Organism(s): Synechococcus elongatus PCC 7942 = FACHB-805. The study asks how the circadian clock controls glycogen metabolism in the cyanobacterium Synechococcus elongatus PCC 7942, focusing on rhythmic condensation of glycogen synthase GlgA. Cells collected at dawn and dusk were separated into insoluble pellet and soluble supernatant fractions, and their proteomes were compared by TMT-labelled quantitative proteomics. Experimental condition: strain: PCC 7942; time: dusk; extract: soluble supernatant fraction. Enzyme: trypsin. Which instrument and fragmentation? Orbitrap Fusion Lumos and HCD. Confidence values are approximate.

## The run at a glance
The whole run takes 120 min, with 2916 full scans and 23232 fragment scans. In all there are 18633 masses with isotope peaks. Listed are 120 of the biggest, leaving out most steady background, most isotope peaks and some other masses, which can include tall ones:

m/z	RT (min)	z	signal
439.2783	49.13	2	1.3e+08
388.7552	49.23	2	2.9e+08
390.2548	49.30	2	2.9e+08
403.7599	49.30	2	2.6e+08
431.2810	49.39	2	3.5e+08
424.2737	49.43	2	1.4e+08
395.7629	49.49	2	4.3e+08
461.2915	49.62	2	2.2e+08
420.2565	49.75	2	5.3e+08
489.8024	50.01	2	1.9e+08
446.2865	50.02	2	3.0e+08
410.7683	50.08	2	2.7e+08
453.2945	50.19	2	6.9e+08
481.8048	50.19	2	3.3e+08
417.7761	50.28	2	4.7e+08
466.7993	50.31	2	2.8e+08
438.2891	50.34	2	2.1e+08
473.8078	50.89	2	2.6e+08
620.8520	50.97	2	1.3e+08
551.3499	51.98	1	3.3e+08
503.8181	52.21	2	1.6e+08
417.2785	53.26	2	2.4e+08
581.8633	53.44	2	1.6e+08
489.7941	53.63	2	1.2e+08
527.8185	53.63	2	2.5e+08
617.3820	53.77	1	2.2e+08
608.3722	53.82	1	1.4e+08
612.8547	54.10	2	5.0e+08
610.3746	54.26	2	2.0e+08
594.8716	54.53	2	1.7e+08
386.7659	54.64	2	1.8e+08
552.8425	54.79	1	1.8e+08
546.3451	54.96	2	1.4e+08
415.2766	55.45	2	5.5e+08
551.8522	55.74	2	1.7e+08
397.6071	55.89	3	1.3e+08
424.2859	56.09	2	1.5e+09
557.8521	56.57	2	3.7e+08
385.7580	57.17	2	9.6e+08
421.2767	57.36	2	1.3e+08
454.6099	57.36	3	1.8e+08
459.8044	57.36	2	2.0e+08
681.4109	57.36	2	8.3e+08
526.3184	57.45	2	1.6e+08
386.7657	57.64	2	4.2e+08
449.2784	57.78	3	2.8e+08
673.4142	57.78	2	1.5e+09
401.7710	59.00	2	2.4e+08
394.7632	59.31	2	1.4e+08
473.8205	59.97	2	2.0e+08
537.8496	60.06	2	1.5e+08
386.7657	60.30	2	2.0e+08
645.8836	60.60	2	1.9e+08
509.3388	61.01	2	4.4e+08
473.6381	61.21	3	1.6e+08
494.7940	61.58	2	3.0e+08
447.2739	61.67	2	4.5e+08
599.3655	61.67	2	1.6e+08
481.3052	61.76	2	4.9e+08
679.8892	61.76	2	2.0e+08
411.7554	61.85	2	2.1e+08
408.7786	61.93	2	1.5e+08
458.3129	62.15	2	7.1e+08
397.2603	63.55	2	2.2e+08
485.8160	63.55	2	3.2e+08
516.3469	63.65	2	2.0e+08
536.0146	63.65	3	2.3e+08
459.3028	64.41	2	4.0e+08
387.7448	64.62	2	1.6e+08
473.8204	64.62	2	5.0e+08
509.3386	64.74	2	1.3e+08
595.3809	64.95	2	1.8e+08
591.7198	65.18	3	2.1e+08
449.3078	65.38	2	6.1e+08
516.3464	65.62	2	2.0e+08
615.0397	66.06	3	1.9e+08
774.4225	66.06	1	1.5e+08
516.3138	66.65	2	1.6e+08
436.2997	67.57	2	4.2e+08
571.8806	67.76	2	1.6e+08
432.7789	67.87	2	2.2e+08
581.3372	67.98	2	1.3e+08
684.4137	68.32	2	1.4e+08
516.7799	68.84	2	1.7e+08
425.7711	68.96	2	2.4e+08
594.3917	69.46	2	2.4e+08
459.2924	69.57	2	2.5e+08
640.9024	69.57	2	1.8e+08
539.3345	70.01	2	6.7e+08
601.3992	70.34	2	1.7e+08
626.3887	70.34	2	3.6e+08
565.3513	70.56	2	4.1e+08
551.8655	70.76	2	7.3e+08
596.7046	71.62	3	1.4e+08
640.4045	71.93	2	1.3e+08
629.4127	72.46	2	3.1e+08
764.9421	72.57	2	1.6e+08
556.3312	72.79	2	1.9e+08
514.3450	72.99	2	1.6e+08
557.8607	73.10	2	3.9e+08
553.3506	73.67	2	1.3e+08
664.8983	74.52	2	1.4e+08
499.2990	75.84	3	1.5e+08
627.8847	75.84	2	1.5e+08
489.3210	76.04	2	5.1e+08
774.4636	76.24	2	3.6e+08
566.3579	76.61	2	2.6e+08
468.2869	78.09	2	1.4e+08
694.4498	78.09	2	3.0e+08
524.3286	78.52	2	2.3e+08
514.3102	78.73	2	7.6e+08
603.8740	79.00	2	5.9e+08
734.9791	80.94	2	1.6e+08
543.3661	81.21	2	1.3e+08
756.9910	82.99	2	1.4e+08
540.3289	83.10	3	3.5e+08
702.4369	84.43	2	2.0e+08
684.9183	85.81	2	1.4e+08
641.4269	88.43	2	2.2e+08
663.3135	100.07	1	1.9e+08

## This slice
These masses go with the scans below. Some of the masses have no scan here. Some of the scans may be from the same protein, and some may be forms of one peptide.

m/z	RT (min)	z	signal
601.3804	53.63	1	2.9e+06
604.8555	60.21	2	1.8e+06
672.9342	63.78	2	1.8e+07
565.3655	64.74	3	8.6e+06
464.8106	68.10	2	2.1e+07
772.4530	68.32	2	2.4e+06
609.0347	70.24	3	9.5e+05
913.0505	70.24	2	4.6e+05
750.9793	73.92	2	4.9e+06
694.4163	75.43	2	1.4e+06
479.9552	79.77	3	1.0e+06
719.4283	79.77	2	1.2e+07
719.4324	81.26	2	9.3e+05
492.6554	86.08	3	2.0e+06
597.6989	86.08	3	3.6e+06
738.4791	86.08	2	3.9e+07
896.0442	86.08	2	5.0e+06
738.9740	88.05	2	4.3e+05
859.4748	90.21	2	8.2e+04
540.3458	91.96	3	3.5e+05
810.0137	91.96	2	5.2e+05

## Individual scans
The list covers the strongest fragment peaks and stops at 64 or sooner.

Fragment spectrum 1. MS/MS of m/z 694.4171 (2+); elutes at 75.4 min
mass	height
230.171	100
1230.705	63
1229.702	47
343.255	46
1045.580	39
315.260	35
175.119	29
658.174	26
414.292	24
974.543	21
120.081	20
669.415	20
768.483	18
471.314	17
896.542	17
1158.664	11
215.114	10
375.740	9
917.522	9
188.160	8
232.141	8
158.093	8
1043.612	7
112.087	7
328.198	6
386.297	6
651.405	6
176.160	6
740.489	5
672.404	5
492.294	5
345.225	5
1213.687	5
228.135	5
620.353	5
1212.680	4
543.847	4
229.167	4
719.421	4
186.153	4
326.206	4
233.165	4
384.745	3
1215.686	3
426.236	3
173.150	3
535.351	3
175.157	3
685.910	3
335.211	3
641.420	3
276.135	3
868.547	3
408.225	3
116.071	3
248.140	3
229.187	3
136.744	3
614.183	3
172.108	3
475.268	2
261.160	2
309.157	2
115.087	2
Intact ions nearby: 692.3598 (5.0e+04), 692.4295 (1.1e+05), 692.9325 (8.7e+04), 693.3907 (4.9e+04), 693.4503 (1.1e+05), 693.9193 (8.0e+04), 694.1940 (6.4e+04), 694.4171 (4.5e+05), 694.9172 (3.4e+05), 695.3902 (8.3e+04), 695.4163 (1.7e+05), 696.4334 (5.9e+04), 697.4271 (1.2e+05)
Leading candidate: [+229.1629]-LAGPTVQFLGR
Probability: 0.99
From: Probable glycosyltransferase (Synpcc7942_2025, Q31LL4)
Matched peaks: 230.171 is whole tag; 343.255 is b1+; 1045.580 is y10+; 315.260 is a1+; 175.119 is y1+; 414.292 is b2+; 974.543 is y9+; 120.081 is imm. F; 669.415 is b5+; 768.483 is b6+; 471.314 is b3+; 896.542 is b7+; 215.114 is y2-NH3+; 917.522 is y8+; 232.141 is y2+; 158.093 is y1-NH3+; 1043.612 is b8+; 112.087 is imm. R-NH3; 328.198 is y3-NH3+; 386.297 is a2+; 651.405 is b5-H2O+; 740.489 is a6+; 492.294 is y4+; 345.225 is y3+; 228.135 is internal VQ; 620.353 is y5+; 719.421 is y6+; 233.165 is internal FL-CO; 426.236 is internal PTVQ; 685.910 is parent-NH3++; 641.420 is a5+; 276.135 is internal QF; 868.547 is a7+; 248.140 is internal QF-CO; 475.268 is y4-NH3+; 261.160 is internal FL

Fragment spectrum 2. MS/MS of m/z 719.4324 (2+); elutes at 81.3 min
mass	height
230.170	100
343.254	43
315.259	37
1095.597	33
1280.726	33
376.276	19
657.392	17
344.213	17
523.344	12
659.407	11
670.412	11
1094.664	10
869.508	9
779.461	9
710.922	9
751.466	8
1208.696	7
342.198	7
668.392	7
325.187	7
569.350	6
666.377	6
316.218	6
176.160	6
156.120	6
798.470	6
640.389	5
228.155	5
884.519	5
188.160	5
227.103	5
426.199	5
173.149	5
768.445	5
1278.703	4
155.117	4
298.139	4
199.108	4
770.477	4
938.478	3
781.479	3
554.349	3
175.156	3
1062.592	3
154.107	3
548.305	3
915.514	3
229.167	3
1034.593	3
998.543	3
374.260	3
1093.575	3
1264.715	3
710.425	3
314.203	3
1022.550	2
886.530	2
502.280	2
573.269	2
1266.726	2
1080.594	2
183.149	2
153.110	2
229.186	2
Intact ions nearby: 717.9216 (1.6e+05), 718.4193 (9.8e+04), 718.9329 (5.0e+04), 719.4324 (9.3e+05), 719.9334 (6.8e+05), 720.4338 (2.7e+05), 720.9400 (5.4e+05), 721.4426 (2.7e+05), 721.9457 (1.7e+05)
Leading candidate: [+229.1629]-LPEAQFFK[+229.1629]
Probability: 0.90
From: Orotidine 5'-phosphate decarboxylase (pyrF, Q31K20)
Matched peaks: 230.170 is whole tag; 343.254 is b1+; 315.259 is a1+; 1095.597 is y7+; 376.276 is y1+; 523.344 is y2+; 670.412 is y3+; 869.508 is y5+; 710.922 is parent-NH3++; 569.350 is b3+; 798.470 is y4+; 640.389 is b4+; 426.199 is internal PEAQ; 768.445 is b5+; 298.139 is internal PEA; 1062.592 is b7+; 548.305 is y7++; 915.514 is b6+; 1034.593 is a7+; 998.543 is y6+; 710.425 is parent-H2O++; 573.269 is internal PEAQF

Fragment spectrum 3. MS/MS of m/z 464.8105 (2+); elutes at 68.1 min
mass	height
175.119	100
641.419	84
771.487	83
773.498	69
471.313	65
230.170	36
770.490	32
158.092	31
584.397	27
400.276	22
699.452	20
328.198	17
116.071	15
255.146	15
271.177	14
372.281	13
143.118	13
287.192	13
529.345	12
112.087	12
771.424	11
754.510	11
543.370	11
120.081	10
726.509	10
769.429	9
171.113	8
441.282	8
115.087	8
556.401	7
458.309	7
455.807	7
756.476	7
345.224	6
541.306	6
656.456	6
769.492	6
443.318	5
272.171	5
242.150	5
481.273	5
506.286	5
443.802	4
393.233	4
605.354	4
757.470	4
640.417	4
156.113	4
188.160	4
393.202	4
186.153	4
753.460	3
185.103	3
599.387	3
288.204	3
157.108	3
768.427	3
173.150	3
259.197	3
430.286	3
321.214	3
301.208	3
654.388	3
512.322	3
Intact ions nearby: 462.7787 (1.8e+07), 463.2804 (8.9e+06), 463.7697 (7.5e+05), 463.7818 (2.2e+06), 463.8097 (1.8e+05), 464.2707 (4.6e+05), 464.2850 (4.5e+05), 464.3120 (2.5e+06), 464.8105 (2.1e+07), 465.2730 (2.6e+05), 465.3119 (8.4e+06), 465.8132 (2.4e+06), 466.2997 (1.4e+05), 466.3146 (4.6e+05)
Leading candidate: [+229.1629]-GIALGLR
Probability: 0.99
From: TPR repeat (Synpcc7942_0561, Q31QS6)
Matched peaks: 175.119 is y1+; 641.419 is b5+; 471.313 is b3+; 230.170 is whole tag; 158.092 is y1-NH3+; 584.397 is b4+; 400.276 is b2+; 328.198 is y3-NH3+; 271.177 is y2-NH3+; 372.281 is a2+; 143.118 is internal LG-CO; 287.192 is b1+; 529.345 is y5+; 112.087 is imm. R-NH3; 754.510 is b6+; 726.509 is a6+; 171.113 is internal LG; 441.282 is y4-NH3+; 556.401 is a4+; 458.309 is y4+; 455.807 is parent-H2O++; 345.224 is y3+; 443.318 is a3+; 242.150 is internal ALG; 288.204 is y2+; 157.108 is y1-H2O+; 259.197 is a1+; 512.322 is y5-NH3+

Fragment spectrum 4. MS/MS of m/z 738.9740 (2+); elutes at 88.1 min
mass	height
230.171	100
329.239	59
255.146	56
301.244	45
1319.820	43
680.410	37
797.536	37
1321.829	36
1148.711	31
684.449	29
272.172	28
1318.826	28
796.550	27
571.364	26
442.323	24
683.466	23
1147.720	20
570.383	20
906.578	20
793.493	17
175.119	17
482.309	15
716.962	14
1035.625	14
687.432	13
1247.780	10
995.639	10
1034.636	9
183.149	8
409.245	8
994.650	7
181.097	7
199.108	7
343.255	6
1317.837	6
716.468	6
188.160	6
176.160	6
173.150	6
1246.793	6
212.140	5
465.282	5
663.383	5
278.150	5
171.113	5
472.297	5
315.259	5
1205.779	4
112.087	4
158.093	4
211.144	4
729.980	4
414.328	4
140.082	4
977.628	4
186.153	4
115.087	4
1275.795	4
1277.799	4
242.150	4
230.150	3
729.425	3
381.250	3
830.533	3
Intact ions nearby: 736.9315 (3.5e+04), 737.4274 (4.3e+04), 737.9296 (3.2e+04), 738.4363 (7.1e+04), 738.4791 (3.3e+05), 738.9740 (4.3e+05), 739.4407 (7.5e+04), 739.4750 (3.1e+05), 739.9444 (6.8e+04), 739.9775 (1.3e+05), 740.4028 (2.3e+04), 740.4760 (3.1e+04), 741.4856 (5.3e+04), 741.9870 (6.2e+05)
Leading candidate: [+229.1629]-VLQ[+0.9840]LLPTPIPR
Probability: 0.98
From: Flavoprotein (Synpcc7942_1810, Q31M79)
Matched peaks: 230.171 is whole tag; 329.239 is b1+; 255.146 is y2-NH3+; 301.244 is a1+; 680.410 is y6+; 797.536 is b5+; 1148.711 is y10+; 684.449 is b4+; 272.172 is y2+; 571.364 is b3+; 442.323 is b2+; 906.578 is y8+; 793.493 is y7+; 175.119 is y1+; 482.309 is y4+; 1035.625 is y9+; 995.639 is b7+; 183.149 is internal LP-CO; 409.245 is internal LPTP; 181.097 is internal PT-H2O; 199.108 is internal PT; 465.282 is y4-NH3+; 663.383 is y6-NH3+; 171.113 is internal PT-CO; 1205.779 is b9+; 112.087 is imm. R-NH3; 158.093 is y1-NH3+; 211.144 is internal LP; 414.328 is a2+; 977.628 is b7-H2O+

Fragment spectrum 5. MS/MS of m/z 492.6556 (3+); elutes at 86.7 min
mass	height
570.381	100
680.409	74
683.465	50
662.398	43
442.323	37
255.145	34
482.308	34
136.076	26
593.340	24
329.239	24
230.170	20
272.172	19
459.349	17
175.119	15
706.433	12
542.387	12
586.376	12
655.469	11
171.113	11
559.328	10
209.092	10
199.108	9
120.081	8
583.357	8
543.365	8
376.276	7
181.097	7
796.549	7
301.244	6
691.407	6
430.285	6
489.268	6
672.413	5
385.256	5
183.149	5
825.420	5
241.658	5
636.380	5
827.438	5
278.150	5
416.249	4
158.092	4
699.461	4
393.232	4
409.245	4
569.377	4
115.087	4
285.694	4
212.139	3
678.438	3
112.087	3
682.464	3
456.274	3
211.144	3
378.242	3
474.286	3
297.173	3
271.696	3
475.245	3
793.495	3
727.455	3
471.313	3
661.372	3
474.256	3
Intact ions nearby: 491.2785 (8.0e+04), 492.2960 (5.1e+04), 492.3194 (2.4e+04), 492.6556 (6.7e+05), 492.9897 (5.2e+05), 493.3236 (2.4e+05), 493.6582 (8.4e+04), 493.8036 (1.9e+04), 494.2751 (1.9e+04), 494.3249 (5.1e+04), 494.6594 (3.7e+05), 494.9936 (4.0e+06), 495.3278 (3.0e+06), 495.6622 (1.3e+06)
Compared with scan 4, the neutral mass is about 0.99 Da lighter. Shared peaks include that scan's b1+, b2+, y1+, y2+, y4+, y6+ and y7+. Moved by the same mass: that scan's b3+ to 570.381, b4+ to 683.465, b5+ to 796.549.
Leading candidate: [+229.1629]-VLQLLPTPIPR
Probability: 0.99
From: Flavoprotein (Synpcc7942_1810, Q31M79)
Matched peaks: 570.381 is b3+; 680.409 is y6+; 683.465 is b4+; 662.398 is y6-H2O+; 442.323 is b2+; 255.145 is y2-NH3+; 482.308 is y4+; 329.239 is b1+; 230.170 is whole tag; 272.172 is y2+; 175.119 is y1+; 542.387 is a3+; 655.469 is a4+; 171.113 is internal PT-CO; 199.108 is internal PT; 583.357 is y5+; 181.097 is internal PT-H2O; 796.549 is b5+; 301.244 is a1+; 385.256 is y3+; 183.149 is internal LP-CO; 241.658 is y4++; 158.092 is y1-NH3+; 409.245 is internal LPTP; 112.087 is imm. R-NH3; 211.144 is internal LP; 793.495 is y7+

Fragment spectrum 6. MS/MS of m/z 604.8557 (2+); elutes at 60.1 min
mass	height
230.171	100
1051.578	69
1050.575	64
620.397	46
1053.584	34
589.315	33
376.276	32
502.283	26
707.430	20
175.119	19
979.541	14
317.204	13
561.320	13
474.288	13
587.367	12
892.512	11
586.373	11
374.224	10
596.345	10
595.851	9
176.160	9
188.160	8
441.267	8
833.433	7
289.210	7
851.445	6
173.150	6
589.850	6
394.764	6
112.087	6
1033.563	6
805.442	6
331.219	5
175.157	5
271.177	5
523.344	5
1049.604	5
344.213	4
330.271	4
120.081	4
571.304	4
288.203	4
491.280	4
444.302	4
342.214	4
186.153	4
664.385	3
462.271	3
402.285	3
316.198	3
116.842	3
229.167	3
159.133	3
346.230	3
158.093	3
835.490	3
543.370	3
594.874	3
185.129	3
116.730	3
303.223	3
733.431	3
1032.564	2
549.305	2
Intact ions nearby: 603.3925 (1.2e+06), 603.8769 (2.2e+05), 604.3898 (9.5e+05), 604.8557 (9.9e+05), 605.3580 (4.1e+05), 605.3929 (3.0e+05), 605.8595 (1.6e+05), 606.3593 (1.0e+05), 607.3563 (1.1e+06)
Leading candidate: [+229.1629]-SGQSPFK[+229.1629]
Probability: 0.99
From: Probable glycosyltransferase (Synpcc7942_0281, Q31RK6)
Matched peaks: 230.171 is whole tag; 620.397 is y3+; 589.315 is b4+; 376.276 is y1+; 502.283 is b3+; 707.430 is y4+; 317.204 is b1+; 561.320 is a4+; 474.288 is a3+; 892.512 is y6+; 374.224 is b2+; 596.345 is parent-NH3++; 595.851 is parent-H2O++; 833.433 is b6+; 289.210 is a1+; 805.442 is a6+; 523.344 is y2+; 120.081 is imm. F; 571.304 is b4-H2O+; 346.230 is a2+; 835.490 is y5+

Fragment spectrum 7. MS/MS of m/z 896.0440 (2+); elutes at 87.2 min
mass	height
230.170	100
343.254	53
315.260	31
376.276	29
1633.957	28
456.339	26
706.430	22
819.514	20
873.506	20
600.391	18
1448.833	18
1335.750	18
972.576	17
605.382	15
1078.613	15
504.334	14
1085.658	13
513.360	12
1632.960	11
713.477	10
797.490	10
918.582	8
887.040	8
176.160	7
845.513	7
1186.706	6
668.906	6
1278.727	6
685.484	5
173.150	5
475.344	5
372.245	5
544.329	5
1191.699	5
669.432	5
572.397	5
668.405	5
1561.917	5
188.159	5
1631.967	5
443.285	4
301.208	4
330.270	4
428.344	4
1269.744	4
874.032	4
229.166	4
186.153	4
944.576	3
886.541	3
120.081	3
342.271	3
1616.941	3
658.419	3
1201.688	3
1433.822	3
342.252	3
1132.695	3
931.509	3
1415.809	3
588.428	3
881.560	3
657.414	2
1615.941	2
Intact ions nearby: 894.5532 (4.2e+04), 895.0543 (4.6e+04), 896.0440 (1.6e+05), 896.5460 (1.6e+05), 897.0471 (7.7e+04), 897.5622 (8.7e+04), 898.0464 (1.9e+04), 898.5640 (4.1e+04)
Leading candidate: [+229.1629]-ILGSLC[+57.0215]VLTTQK[+229.1629]
Probability: 0.99
From: Flavoprotein (Synpcc7942_1810, Q31M79)
Matched peaks: 230.170 is whole tag; 343.254 is b1+; 315.260 is a1+; 376.276 is y1+; 456.339 is b2+; 706.430 is y4+; 819.514 is y5+; 873.506 is b6+; 600.391 is b4+; 1448.833 is y11+; 1335.750 is y10+; 972.576 is b7+; 605.382 is y3+; 1078.613 is y7+; 504.334 is y2+; 1085.658 is b8+; 513.360 is b3+; 713.477 is b5+; 918.582 is y6+; 887.040 is parent-H2O++; 845.513 is a6+; 1186.706 is b9+; 1278.727 is y9+; 685.484 is a5+; 1191.699 is y8+; 572.397 is a4+; 428.344 is a2+; 1269.744 is b10-H2O+; 944.576 is a7+; 1415.809 is b11+

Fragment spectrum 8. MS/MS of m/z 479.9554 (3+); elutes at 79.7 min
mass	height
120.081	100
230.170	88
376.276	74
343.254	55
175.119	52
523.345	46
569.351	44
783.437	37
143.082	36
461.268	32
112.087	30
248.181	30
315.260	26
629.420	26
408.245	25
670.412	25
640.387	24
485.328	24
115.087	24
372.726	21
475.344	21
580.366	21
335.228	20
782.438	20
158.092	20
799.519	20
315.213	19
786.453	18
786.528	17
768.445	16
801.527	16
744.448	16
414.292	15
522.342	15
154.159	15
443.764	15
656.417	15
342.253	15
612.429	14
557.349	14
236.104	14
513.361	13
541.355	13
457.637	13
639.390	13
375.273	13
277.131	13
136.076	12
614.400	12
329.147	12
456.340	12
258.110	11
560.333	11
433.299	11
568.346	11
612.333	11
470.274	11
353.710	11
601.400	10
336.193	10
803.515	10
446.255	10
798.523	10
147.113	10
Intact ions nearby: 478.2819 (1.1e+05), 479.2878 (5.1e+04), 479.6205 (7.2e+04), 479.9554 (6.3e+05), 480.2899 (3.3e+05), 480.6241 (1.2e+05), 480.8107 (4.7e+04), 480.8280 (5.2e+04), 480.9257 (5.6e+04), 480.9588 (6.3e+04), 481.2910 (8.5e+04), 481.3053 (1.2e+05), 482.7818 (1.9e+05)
The same neutral mass as scan 2, at another charge, but 2 min earlier. The peaks in common include scan 2's b1+, b3+, b4+, b5+, y1+, y2+ and y3+.
Leading candidate: [+229.1629]-LPEAQFFK[+229.1629]
Probability: 0.99
From: Orotidine 5'-phosphate decarboxylase (pyrF, Q31K20)
Matched peaks: 120.081 is imm. F; 230.170 is whole tag; 376.276 is y1+; 343.254 is b1+; 523.345 is y2+; 569.351 is b3+; 315.260 is a1+; 670.412 is y3+; 640.387 is b4+; 768.445 is b5+; 541.355 is a3+; 329.147 is internal EAQ

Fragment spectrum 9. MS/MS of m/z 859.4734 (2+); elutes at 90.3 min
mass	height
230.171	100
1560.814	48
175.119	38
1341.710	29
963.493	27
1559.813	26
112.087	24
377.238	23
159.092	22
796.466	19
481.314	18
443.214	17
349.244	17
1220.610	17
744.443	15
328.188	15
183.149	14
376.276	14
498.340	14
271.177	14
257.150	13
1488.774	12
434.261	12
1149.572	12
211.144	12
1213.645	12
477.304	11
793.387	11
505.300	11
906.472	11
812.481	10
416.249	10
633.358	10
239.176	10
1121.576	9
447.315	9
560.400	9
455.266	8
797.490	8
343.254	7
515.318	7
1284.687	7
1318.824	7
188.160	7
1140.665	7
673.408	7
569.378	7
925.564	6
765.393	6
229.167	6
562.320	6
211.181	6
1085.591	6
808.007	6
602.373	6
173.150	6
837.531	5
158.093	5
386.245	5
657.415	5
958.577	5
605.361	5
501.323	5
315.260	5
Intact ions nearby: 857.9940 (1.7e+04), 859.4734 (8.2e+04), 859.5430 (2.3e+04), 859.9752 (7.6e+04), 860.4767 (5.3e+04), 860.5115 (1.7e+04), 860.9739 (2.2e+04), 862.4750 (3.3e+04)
Leading candidate: [+229.1629]-FGAGAC[+57.0215]LGWAPLLR
Probability: 0.99
From: Cyclic nucleotide-binding domain (cNMP-BD) protein (Synpcc7942_1905, Q31LY4)
Matched peaks: 230.171 is whole tag; 175.119 is y1+; 1341.710 is y13+; 963.493 is b8+; 112.087 is imm. R-NH3; 377.238 is b1+; 159.092 is imm. W; 481.314 is y4-NH3+; 349.244 is a1+; 1220.610 is b10+; 183.149 is internal PL-CO; 498.340 is y4+; 271.177 is y2-NH3+; 434.261 is b2+; 1149.572 is b9+; 211.144 is internal PL; 1213.645 is y11+; 477.304 is a3+; 793.387 is b6+; 505.300 is b3+; 906.472 is b7+; 812.481 is y7+; 416.249 is b2-H2O+; 633.358 is b5+; 1121.576 is a9+; 1284.687 is y12+; 569.378 is y5+; 925.564 is y8+; 765.393 is a6+; 562.320 is b4+; 1085.591 is y9+; 158.093 is y1-NH3+; 605.361 is a5+

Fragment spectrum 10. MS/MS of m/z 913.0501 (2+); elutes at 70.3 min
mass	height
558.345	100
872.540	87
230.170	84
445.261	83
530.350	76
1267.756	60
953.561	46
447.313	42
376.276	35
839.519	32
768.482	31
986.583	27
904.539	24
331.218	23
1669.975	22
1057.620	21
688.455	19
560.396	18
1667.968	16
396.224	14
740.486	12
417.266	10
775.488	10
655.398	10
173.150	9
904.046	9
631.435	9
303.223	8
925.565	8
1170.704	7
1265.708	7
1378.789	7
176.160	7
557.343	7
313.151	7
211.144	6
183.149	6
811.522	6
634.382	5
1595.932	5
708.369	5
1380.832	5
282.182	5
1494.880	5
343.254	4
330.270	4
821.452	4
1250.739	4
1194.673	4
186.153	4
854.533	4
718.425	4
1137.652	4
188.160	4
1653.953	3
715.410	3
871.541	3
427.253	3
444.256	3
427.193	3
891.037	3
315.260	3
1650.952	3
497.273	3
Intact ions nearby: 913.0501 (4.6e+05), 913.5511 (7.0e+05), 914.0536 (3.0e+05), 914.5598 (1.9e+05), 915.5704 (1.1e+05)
Leading candidate: [+229.1629]-TNLPLANPSGAIAK[+229.1629]
Probability: 0.99
From: TPR repeat (Synpcc7942_0561, Q31QS6)
Matched peaks: 558.345 is b3+; 872.540 is y7+; 230.170 is whole tag; 445.261 is b2+; 530.350 is a3+; 1267.756 is y11+; 953.561 is b7+; 447.313 is y2+; 376.276 is y1+; 839.519 is b6+; 768.482 is b5+; 986.583 is y8+; 904.539 is parent-NH3++; 331.218 is b1+; 1057.620 is y9+; 688.455 is y5+; 560.396 is y3+; 396.224 is internal PLAN; 740.486 is a5+; 417.266 is a2+; 775.488 is y6+; 655.398 is b4+; 904.046 is parent-H2O++; 631.435 is y4+; 303.223 is a1+; 925.565 is a7+; 1170.704 is y10+; 1265.708 is b11+; 1378.789 is b12+; 313.151 is internal PSGA; 211.144 is internal LP; 183.149 is internal LP-CO; 811.522 is a6+; 634.382 is y11++; 1380.832 is y12+; 282.182 is internal PLA; 1494.880 is y13+; 1250.739 is y11-NH3+; 1194.673 is b10+; 854.533 is y7-H2O+; 1137.652 is b9+; 427.253 is b2-H2O+; 497.273 is internal PSGAIA

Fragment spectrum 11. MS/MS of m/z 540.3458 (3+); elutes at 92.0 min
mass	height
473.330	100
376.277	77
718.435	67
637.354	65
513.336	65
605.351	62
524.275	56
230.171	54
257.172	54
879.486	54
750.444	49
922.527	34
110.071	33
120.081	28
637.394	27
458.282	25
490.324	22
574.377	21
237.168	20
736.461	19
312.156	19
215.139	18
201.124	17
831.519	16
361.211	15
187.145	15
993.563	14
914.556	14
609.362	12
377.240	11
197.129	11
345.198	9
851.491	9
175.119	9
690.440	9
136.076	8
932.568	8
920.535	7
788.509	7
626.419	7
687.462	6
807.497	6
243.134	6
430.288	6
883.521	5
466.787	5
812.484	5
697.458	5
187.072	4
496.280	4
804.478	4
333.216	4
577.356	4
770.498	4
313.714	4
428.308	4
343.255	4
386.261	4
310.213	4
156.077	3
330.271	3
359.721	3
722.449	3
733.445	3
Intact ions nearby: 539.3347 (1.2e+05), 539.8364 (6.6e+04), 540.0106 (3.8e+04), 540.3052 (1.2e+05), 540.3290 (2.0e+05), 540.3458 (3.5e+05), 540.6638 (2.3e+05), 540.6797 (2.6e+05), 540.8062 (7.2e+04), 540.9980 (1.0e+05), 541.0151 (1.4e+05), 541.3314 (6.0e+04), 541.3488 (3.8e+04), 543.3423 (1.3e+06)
Leading candidate: [+229.1629]-DIFLITLTPK[+229.1629]
Probability: 0.99
From: Multisubunit sodium/proton antiporter, MrpE subunit (Synpcc7942_1472, Q31N67)
Matched peaks: 473.330 is y2+; 376.277 is y1+; 718.435 is b4+; 605.351 is b3+; 230.171 is whole tag; 120.081 is imm. F; 458.282 is b2+; 574.377 is y3+; 237.168 is y2++; 831.519 is b5+; 914.556 is b6-H2O+; 345.198 is b1+; 690.440 is a4+; 932.568 is b6+; 788.509 is y5+; 687.462 is y4+; 430.288 is a2+; 577.356 is a3+; 770.498 is y5-H2O+
Looks chimeric with: [+229.1629]-FLFVADAIHK[+229.1629] (3+, m/z 540.33): 490.324 is b2+; 513.336 is y2+; 626.419 is y3+; 637.394 is b3+; 697.458 is y4+; 736.461 is b4+; 807.497 is b5+; 812.484 is y5+; 883.521 is y6+; 922.527 is b6+; 993.563 is b7+

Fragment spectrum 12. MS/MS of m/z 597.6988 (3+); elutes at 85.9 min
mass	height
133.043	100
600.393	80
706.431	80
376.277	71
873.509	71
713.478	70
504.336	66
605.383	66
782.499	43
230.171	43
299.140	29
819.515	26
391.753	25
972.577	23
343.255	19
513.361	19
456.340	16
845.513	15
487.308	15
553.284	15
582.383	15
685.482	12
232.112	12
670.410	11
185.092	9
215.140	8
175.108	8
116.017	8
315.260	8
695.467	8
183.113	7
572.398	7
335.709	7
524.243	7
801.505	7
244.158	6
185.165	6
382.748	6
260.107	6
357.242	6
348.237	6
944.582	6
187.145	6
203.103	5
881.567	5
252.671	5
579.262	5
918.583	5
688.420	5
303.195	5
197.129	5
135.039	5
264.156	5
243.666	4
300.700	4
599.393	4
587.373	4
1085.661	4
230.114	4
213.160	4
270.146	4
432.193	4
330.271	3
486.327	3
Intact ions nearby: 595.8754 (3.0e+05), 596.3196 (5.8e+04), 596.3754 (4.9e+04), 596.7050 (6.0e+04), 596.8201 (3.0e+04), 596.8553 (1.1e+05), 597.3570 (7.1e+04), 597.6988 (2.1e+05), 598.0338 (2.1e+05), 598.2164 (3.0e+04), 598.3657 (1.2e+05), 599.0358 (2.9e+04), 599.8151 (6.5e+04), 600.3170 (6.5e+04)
The same neutral mass as scan 7, in a different charge state. Recurring here: scan 7's b7+, b8+, y1+, y2+, y3+, y4+, y5+ and y6+.
Leading candidate: [+229.1629]-ILGSLC[+57.0215]VLTTQK[+229.1629]
Probability: 0.99
From: Flavoprotein (Synpcc7942_1810, Q31M79)
Matched peaks: 133.043 is imm. C(cam); 600.393 is b4+; 706.431 is y4+; 376.277 is y1+; 873.509 is b6+; 713.478 is b5+; 504.336 is y2+; 605.383 is y3+; 230.171 is whole tag; 819.515 is y5+; 972.577 is b7+; 343.255 is b1+; 513.361 is b3+; 456.340 is b2+; 845.513 is a6+; 487.308 is y2-NH3+; 582.383 is b4-H2O+; 685.482 is a5+; 232.112 is internal C[+57.0215]V-CO; 185.092 is internal TT-H2O; 215.140 is internal LT; 175.108 is internal TT-CO; 315.260 is a1+; 695.467 is b5-H2O+; 572.398 is a4+; 801.505 is y5-H2O+; 244.158 is y2-NH3++; 185.165 is internal VL-CO; 260.107 is internal C[+57.0215]V; 944.582 is a7+; 187.145 is internal LT-CO; 203.103 is internal TT; 252.671 is y2++; 918.583 is y6+; 688.420 is y4-H2O+; 303.195 is y3++; 197.129 is internal LT-H2O; 587.373 is y3-H2O+; 1085.661 is b8+; 230.114 is internal TQ; 213.160 is internal VL; 486.327 is y2-H2O+

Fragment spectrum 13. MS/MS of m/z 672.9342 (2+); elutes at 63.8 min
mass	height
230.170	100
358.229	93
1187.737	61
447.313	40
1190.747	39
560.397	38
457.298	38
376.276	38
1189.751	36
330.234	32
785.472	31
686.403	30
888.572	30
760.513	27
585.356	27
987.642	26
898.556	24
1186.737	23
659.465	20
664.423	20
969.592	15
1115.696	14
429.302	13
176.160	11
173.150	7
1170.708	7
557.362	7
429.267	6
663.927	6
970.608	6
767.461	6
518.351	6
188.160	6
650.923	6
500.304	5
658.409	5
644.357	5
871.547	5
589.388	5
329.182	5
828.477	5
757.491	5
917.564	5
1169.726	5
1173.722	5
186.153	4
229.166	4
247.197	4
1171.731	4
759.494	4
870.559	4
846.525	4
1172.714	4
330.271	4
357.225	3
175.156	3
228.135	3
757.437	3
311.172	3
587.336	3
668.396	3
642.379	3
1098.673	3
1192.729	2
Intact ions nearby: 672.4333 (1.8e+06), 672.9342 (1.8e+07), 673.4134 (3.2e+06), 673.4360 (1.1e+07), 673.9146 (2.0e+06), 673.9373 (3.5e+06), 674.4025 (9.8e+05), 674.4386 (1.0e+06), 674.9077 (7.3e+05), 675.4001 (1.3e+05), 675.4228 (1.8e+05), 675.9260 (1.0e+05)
Leading candidate: [+229.1629]-QVQTVLAK[+229.1629]
Probability: 0.99
From: Flavoprotein (Synpcc7942_1810, Q31M79)
Matched peaks: 230.170 is whole tag; 358.229 is b1+; 447.313 is y2+; 560.397 is y3+; 457.298 is b2+; 376.276 is y1+; 330.234 is y4++; 785.472 is b5+; 686.403 is b4+; 888.572 is y6+; 760.513 is y5+; 585.356 is b3+; 987.642 is y7+; 898.556 is b6+; 659.465 is y4+; 664.423 is parent-NH3++; 969.592 is b7+; 429.302 is a2+; 557.362 is a3+; 663.927 is parent-H2O++; 970.608 is y7-NH3+; 767.461 is b5-H2O+; 658.409 is a4+; 871.547 is y6-NH3+; 329.182 is internal VQT; 870.559 is y6-H2O+; 228.135 is internal VQ; 311.172 is internal VQT-H2O; 668.396 is b4-H2O+
Looks chimeric with: [+229.1629]-QAASGLAAAK[+229.1629] (2+, m/z 673.41): 429.267 is b2+; 500.304 is b3+; 518.351 is y3+; 587.336 is b4+; 589.388 is y4+; 644.357 is b5+; 757.437 is b6+; 759.494 is y6+; 828.477 is b7+; 846.525 is y7+; 917.564 is y8+

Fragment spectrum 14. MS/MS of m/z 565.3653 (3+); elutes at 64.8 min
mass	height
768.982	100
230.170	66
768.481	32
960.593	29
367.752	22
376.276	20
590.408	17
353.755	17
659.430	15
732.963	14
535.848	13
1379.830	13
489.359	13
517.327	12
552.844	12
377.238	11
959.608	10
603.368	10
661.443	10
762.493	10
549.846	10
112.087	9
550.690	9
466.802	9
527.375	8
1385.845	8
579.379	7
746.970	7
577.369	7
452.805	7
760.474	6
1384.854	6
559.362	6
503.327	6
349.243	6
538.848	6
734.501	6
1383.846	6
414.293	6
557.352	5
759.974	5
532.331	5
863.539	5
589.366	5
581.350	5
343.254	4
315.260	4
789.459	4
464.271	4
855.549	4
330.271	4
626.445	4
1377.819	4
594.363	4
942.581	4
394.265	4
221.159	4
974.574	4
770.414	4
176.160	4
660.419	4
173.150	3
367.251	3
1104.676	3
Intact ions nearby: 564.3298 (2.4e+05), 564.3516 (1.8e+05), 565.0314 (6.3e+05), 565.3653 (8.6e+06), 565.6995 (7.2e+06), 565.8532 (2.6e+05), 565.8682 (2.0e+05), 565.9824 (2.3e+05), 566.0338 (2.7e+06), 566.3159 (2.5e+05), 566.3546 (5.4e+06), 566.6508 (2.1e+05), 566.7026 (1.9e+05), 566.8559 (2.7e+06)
Leading candidate: [+229.1629]-FK[+229.1629]PTTATLK[+229.1629]
Probability: 0.99
From: Flavoprotein (Synpcc7942_1810, Q31M79)
Matched peaks: 230.170 is whole tag; 960.593 is y7+; 367.752 is b2++; 376.276 is y1+; 590.408 is y3+; 659.430 is y8++; 489.359 is y2+; 517.327 is b5++; 552.844 is b6++; 377.238 is b1+; 603.368 is b7++; 661.443 is y4+; 762.493 is y5+; 466.802 is b4++; 559.362 is parent-H2O+++; 349.243 is a1+; 734.501 is b2+; 863.539 is y6+; 594.363 is b7-H2O++; 942.581 is y7-H2O+; 1104.676 is b6+

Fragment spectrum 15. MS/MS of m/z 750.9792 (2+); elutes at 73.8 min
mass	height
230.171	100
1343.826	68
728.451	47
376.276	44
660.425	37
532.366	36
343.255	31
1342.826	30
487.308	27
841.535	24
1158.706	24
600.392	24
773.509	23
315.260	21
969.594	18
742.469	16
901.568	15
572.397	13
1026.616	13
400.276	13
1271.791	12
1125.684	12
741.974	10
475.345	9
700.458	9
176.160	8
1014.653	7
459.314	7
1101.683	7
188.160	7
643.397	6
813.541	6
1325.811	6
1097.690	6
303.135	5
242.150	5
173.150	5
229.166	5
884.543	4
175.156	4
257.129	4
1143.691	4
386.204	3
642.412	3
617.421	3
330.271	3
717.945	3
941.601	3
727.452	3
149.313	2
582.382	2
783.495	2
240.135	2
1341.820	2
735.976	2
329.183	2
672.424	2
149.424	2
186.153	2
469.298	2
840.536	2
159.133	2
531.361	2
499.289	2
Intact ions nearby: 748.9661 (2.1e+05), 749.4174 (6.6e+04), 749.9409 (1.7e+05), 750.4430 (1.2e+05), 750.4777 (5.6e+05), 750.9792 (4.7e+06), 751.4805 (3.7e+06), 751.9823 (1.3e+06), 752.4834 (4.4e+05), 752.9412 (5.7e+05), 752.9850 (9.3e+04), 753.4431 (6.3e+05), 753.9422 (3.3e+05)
Leading candidate: [+229.1629]-LGSLQIQGVK[+229.1629]
Probability: 0.99
From: Zn-dependent hydrolase (Synpcc7942_0399, Q31R88)
Matched peaks: 230.171 is whole tag; 728.451 is b5+; 376.276 is y1+; 660.425 is y4+; 532.366 is y3+; 343.255 is b1+; 487.308 is b3+; 841.535 is b6+; 1158.706 is y9+; 600.392 is b4+; 773.509 is y5+; 315.260 is a1+; 969.594 is b7+; 742.469 is parent-NH3++; 901.568 is y6+; 572.397 is a4+; 1026.616 is b8+; 400.276 is b2+; 1125.684 is b9+; 741.974 is parent-H2O++; 475.345 is y2+; 700.458 is a5+; 1014.653 is y7+; 459.314 is a3+; 1101.683 is y8+; 643.397 is y4-NH3+; 813.541 is a6+; 1097.690 is a9+; 242.150 is internal LQ; 884.543 is y6-NH3+; 386.204 is internal GSLQ; 642.412 is y4-H2O+; 941.601 is a7+; 582.382 is b4-H2O+; 329.183 is internal SLQ; 469.298 is b3-H2O+

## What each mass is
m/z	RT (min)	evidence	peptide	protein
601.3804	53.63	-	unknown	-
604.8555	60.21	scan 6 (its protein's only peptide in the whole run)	[+229.1629]-SGQSPFK[+229.1629]	Probable glycosyltransferase (Q31RK6) (rests on one peptide)
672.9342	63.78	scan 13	[+229.1629]-QVQTVLAK[+229.1629]	Flavoprotein (Q31M79)
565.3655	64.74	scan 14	[+229.1629]-FK[+229.1629]PTTATLK[+229.1629]	Flavoprotein (Q31M79)
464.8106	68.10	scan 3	[+229.1629]-GIALGLR	TPR repeat (Q31QS6)
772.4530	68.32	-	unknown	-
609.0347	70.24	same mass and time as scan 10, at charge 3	[+229.1629]-TNLPLANPSGAIAK[+229.1629]	TPR repeat (Q31QS6)
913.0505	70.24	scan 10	[+229.1629]-TNLPLANPSGAIAK[+229.1629]	TPR repeat (Q31QS6)
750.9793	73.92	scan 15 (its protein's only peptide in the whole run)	[+229.1629]-LGSLQIQGVK[+229.1629]	Zn-dependent hydrolase (Q31R88) (rests on one peptide)
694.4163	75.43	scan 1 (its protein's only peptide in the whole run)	[+229.1629]-LAGPTVQFLGR	Probable glycosyltransferase (Q31LL4) (rests on one peptide)
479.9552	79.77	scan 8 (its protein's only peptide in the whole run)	[+229.1629]-LPEAQFFK[+229.1629]	pyrF (rests on one peptide)
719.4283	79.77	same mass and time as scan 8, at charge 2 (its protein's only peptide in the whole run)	[+229.1629]-LPEAQFFK[+229.1629]	pyrF (rests on one peptide)
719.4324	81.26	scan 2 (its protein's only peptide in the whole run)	[+229.1629]-LPEAQFFK[+229.1629]	pyrF (rests on one peptide)
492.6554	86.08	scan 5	[+229.1629]-VLQLLPTPIPR	Flavoprotein (Q31M79)
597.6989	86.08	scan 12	[+229.1629]-ILGSLC[+57.0215]VLTTQK[+229.1629]	Flavoprotein (Q31M79)
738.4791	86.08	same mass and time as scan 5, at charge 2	[+229.1629]-VLQLLPTPIPR	Flavoprotein (Q31M79)
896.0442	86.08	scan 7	[+229.1629]-ILGSLC[+57.0215]VLTTQK[+229.1629]	Flavoprotein (Q31M79)
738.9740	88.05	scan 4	[+229.1629]-VLQ[+0.9840]LLPTPIPR	Flavoprotein (Q31M79)
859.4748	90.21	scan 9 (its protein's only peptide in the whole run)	[+229.1629]-FGAGAC[+57.0215]LGWAPLLR	Cyclic nucleotide-binding domain (cNMP-BD) protein (Q31LY4) (rests on one peptide)
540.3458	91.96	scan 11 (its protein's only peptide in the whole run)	[+229.1629]-DIFLITLTPK[+229.1629]	Multisubunit sodium/proton antiporter, MrpE subunit (Q31N67) (rests on one peptide)
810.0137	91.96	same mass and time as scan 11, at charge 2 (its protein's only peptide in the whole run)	[+229.1629]-DIFLITLTPK[+229.1629]	Multisubunit sodium/proton antiporter, MrpE subunit (Q31N67) (rests on one peptide)

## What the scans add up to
- Scans 3 and 10: 2 peptides of TPR repeat (Synpcc7942_0561, Q31QS6). These scans cover residues 188-201 and 214-220 of its 331 residues.
- Scans 4, 5, 7, 12, 13 and 14: 4 peptides of Flavoprotein (Synpcc7942_1810, Q31M79). These scans cover residues 152-162, 218-225, 387-395 and 438-449 of its 584 residues.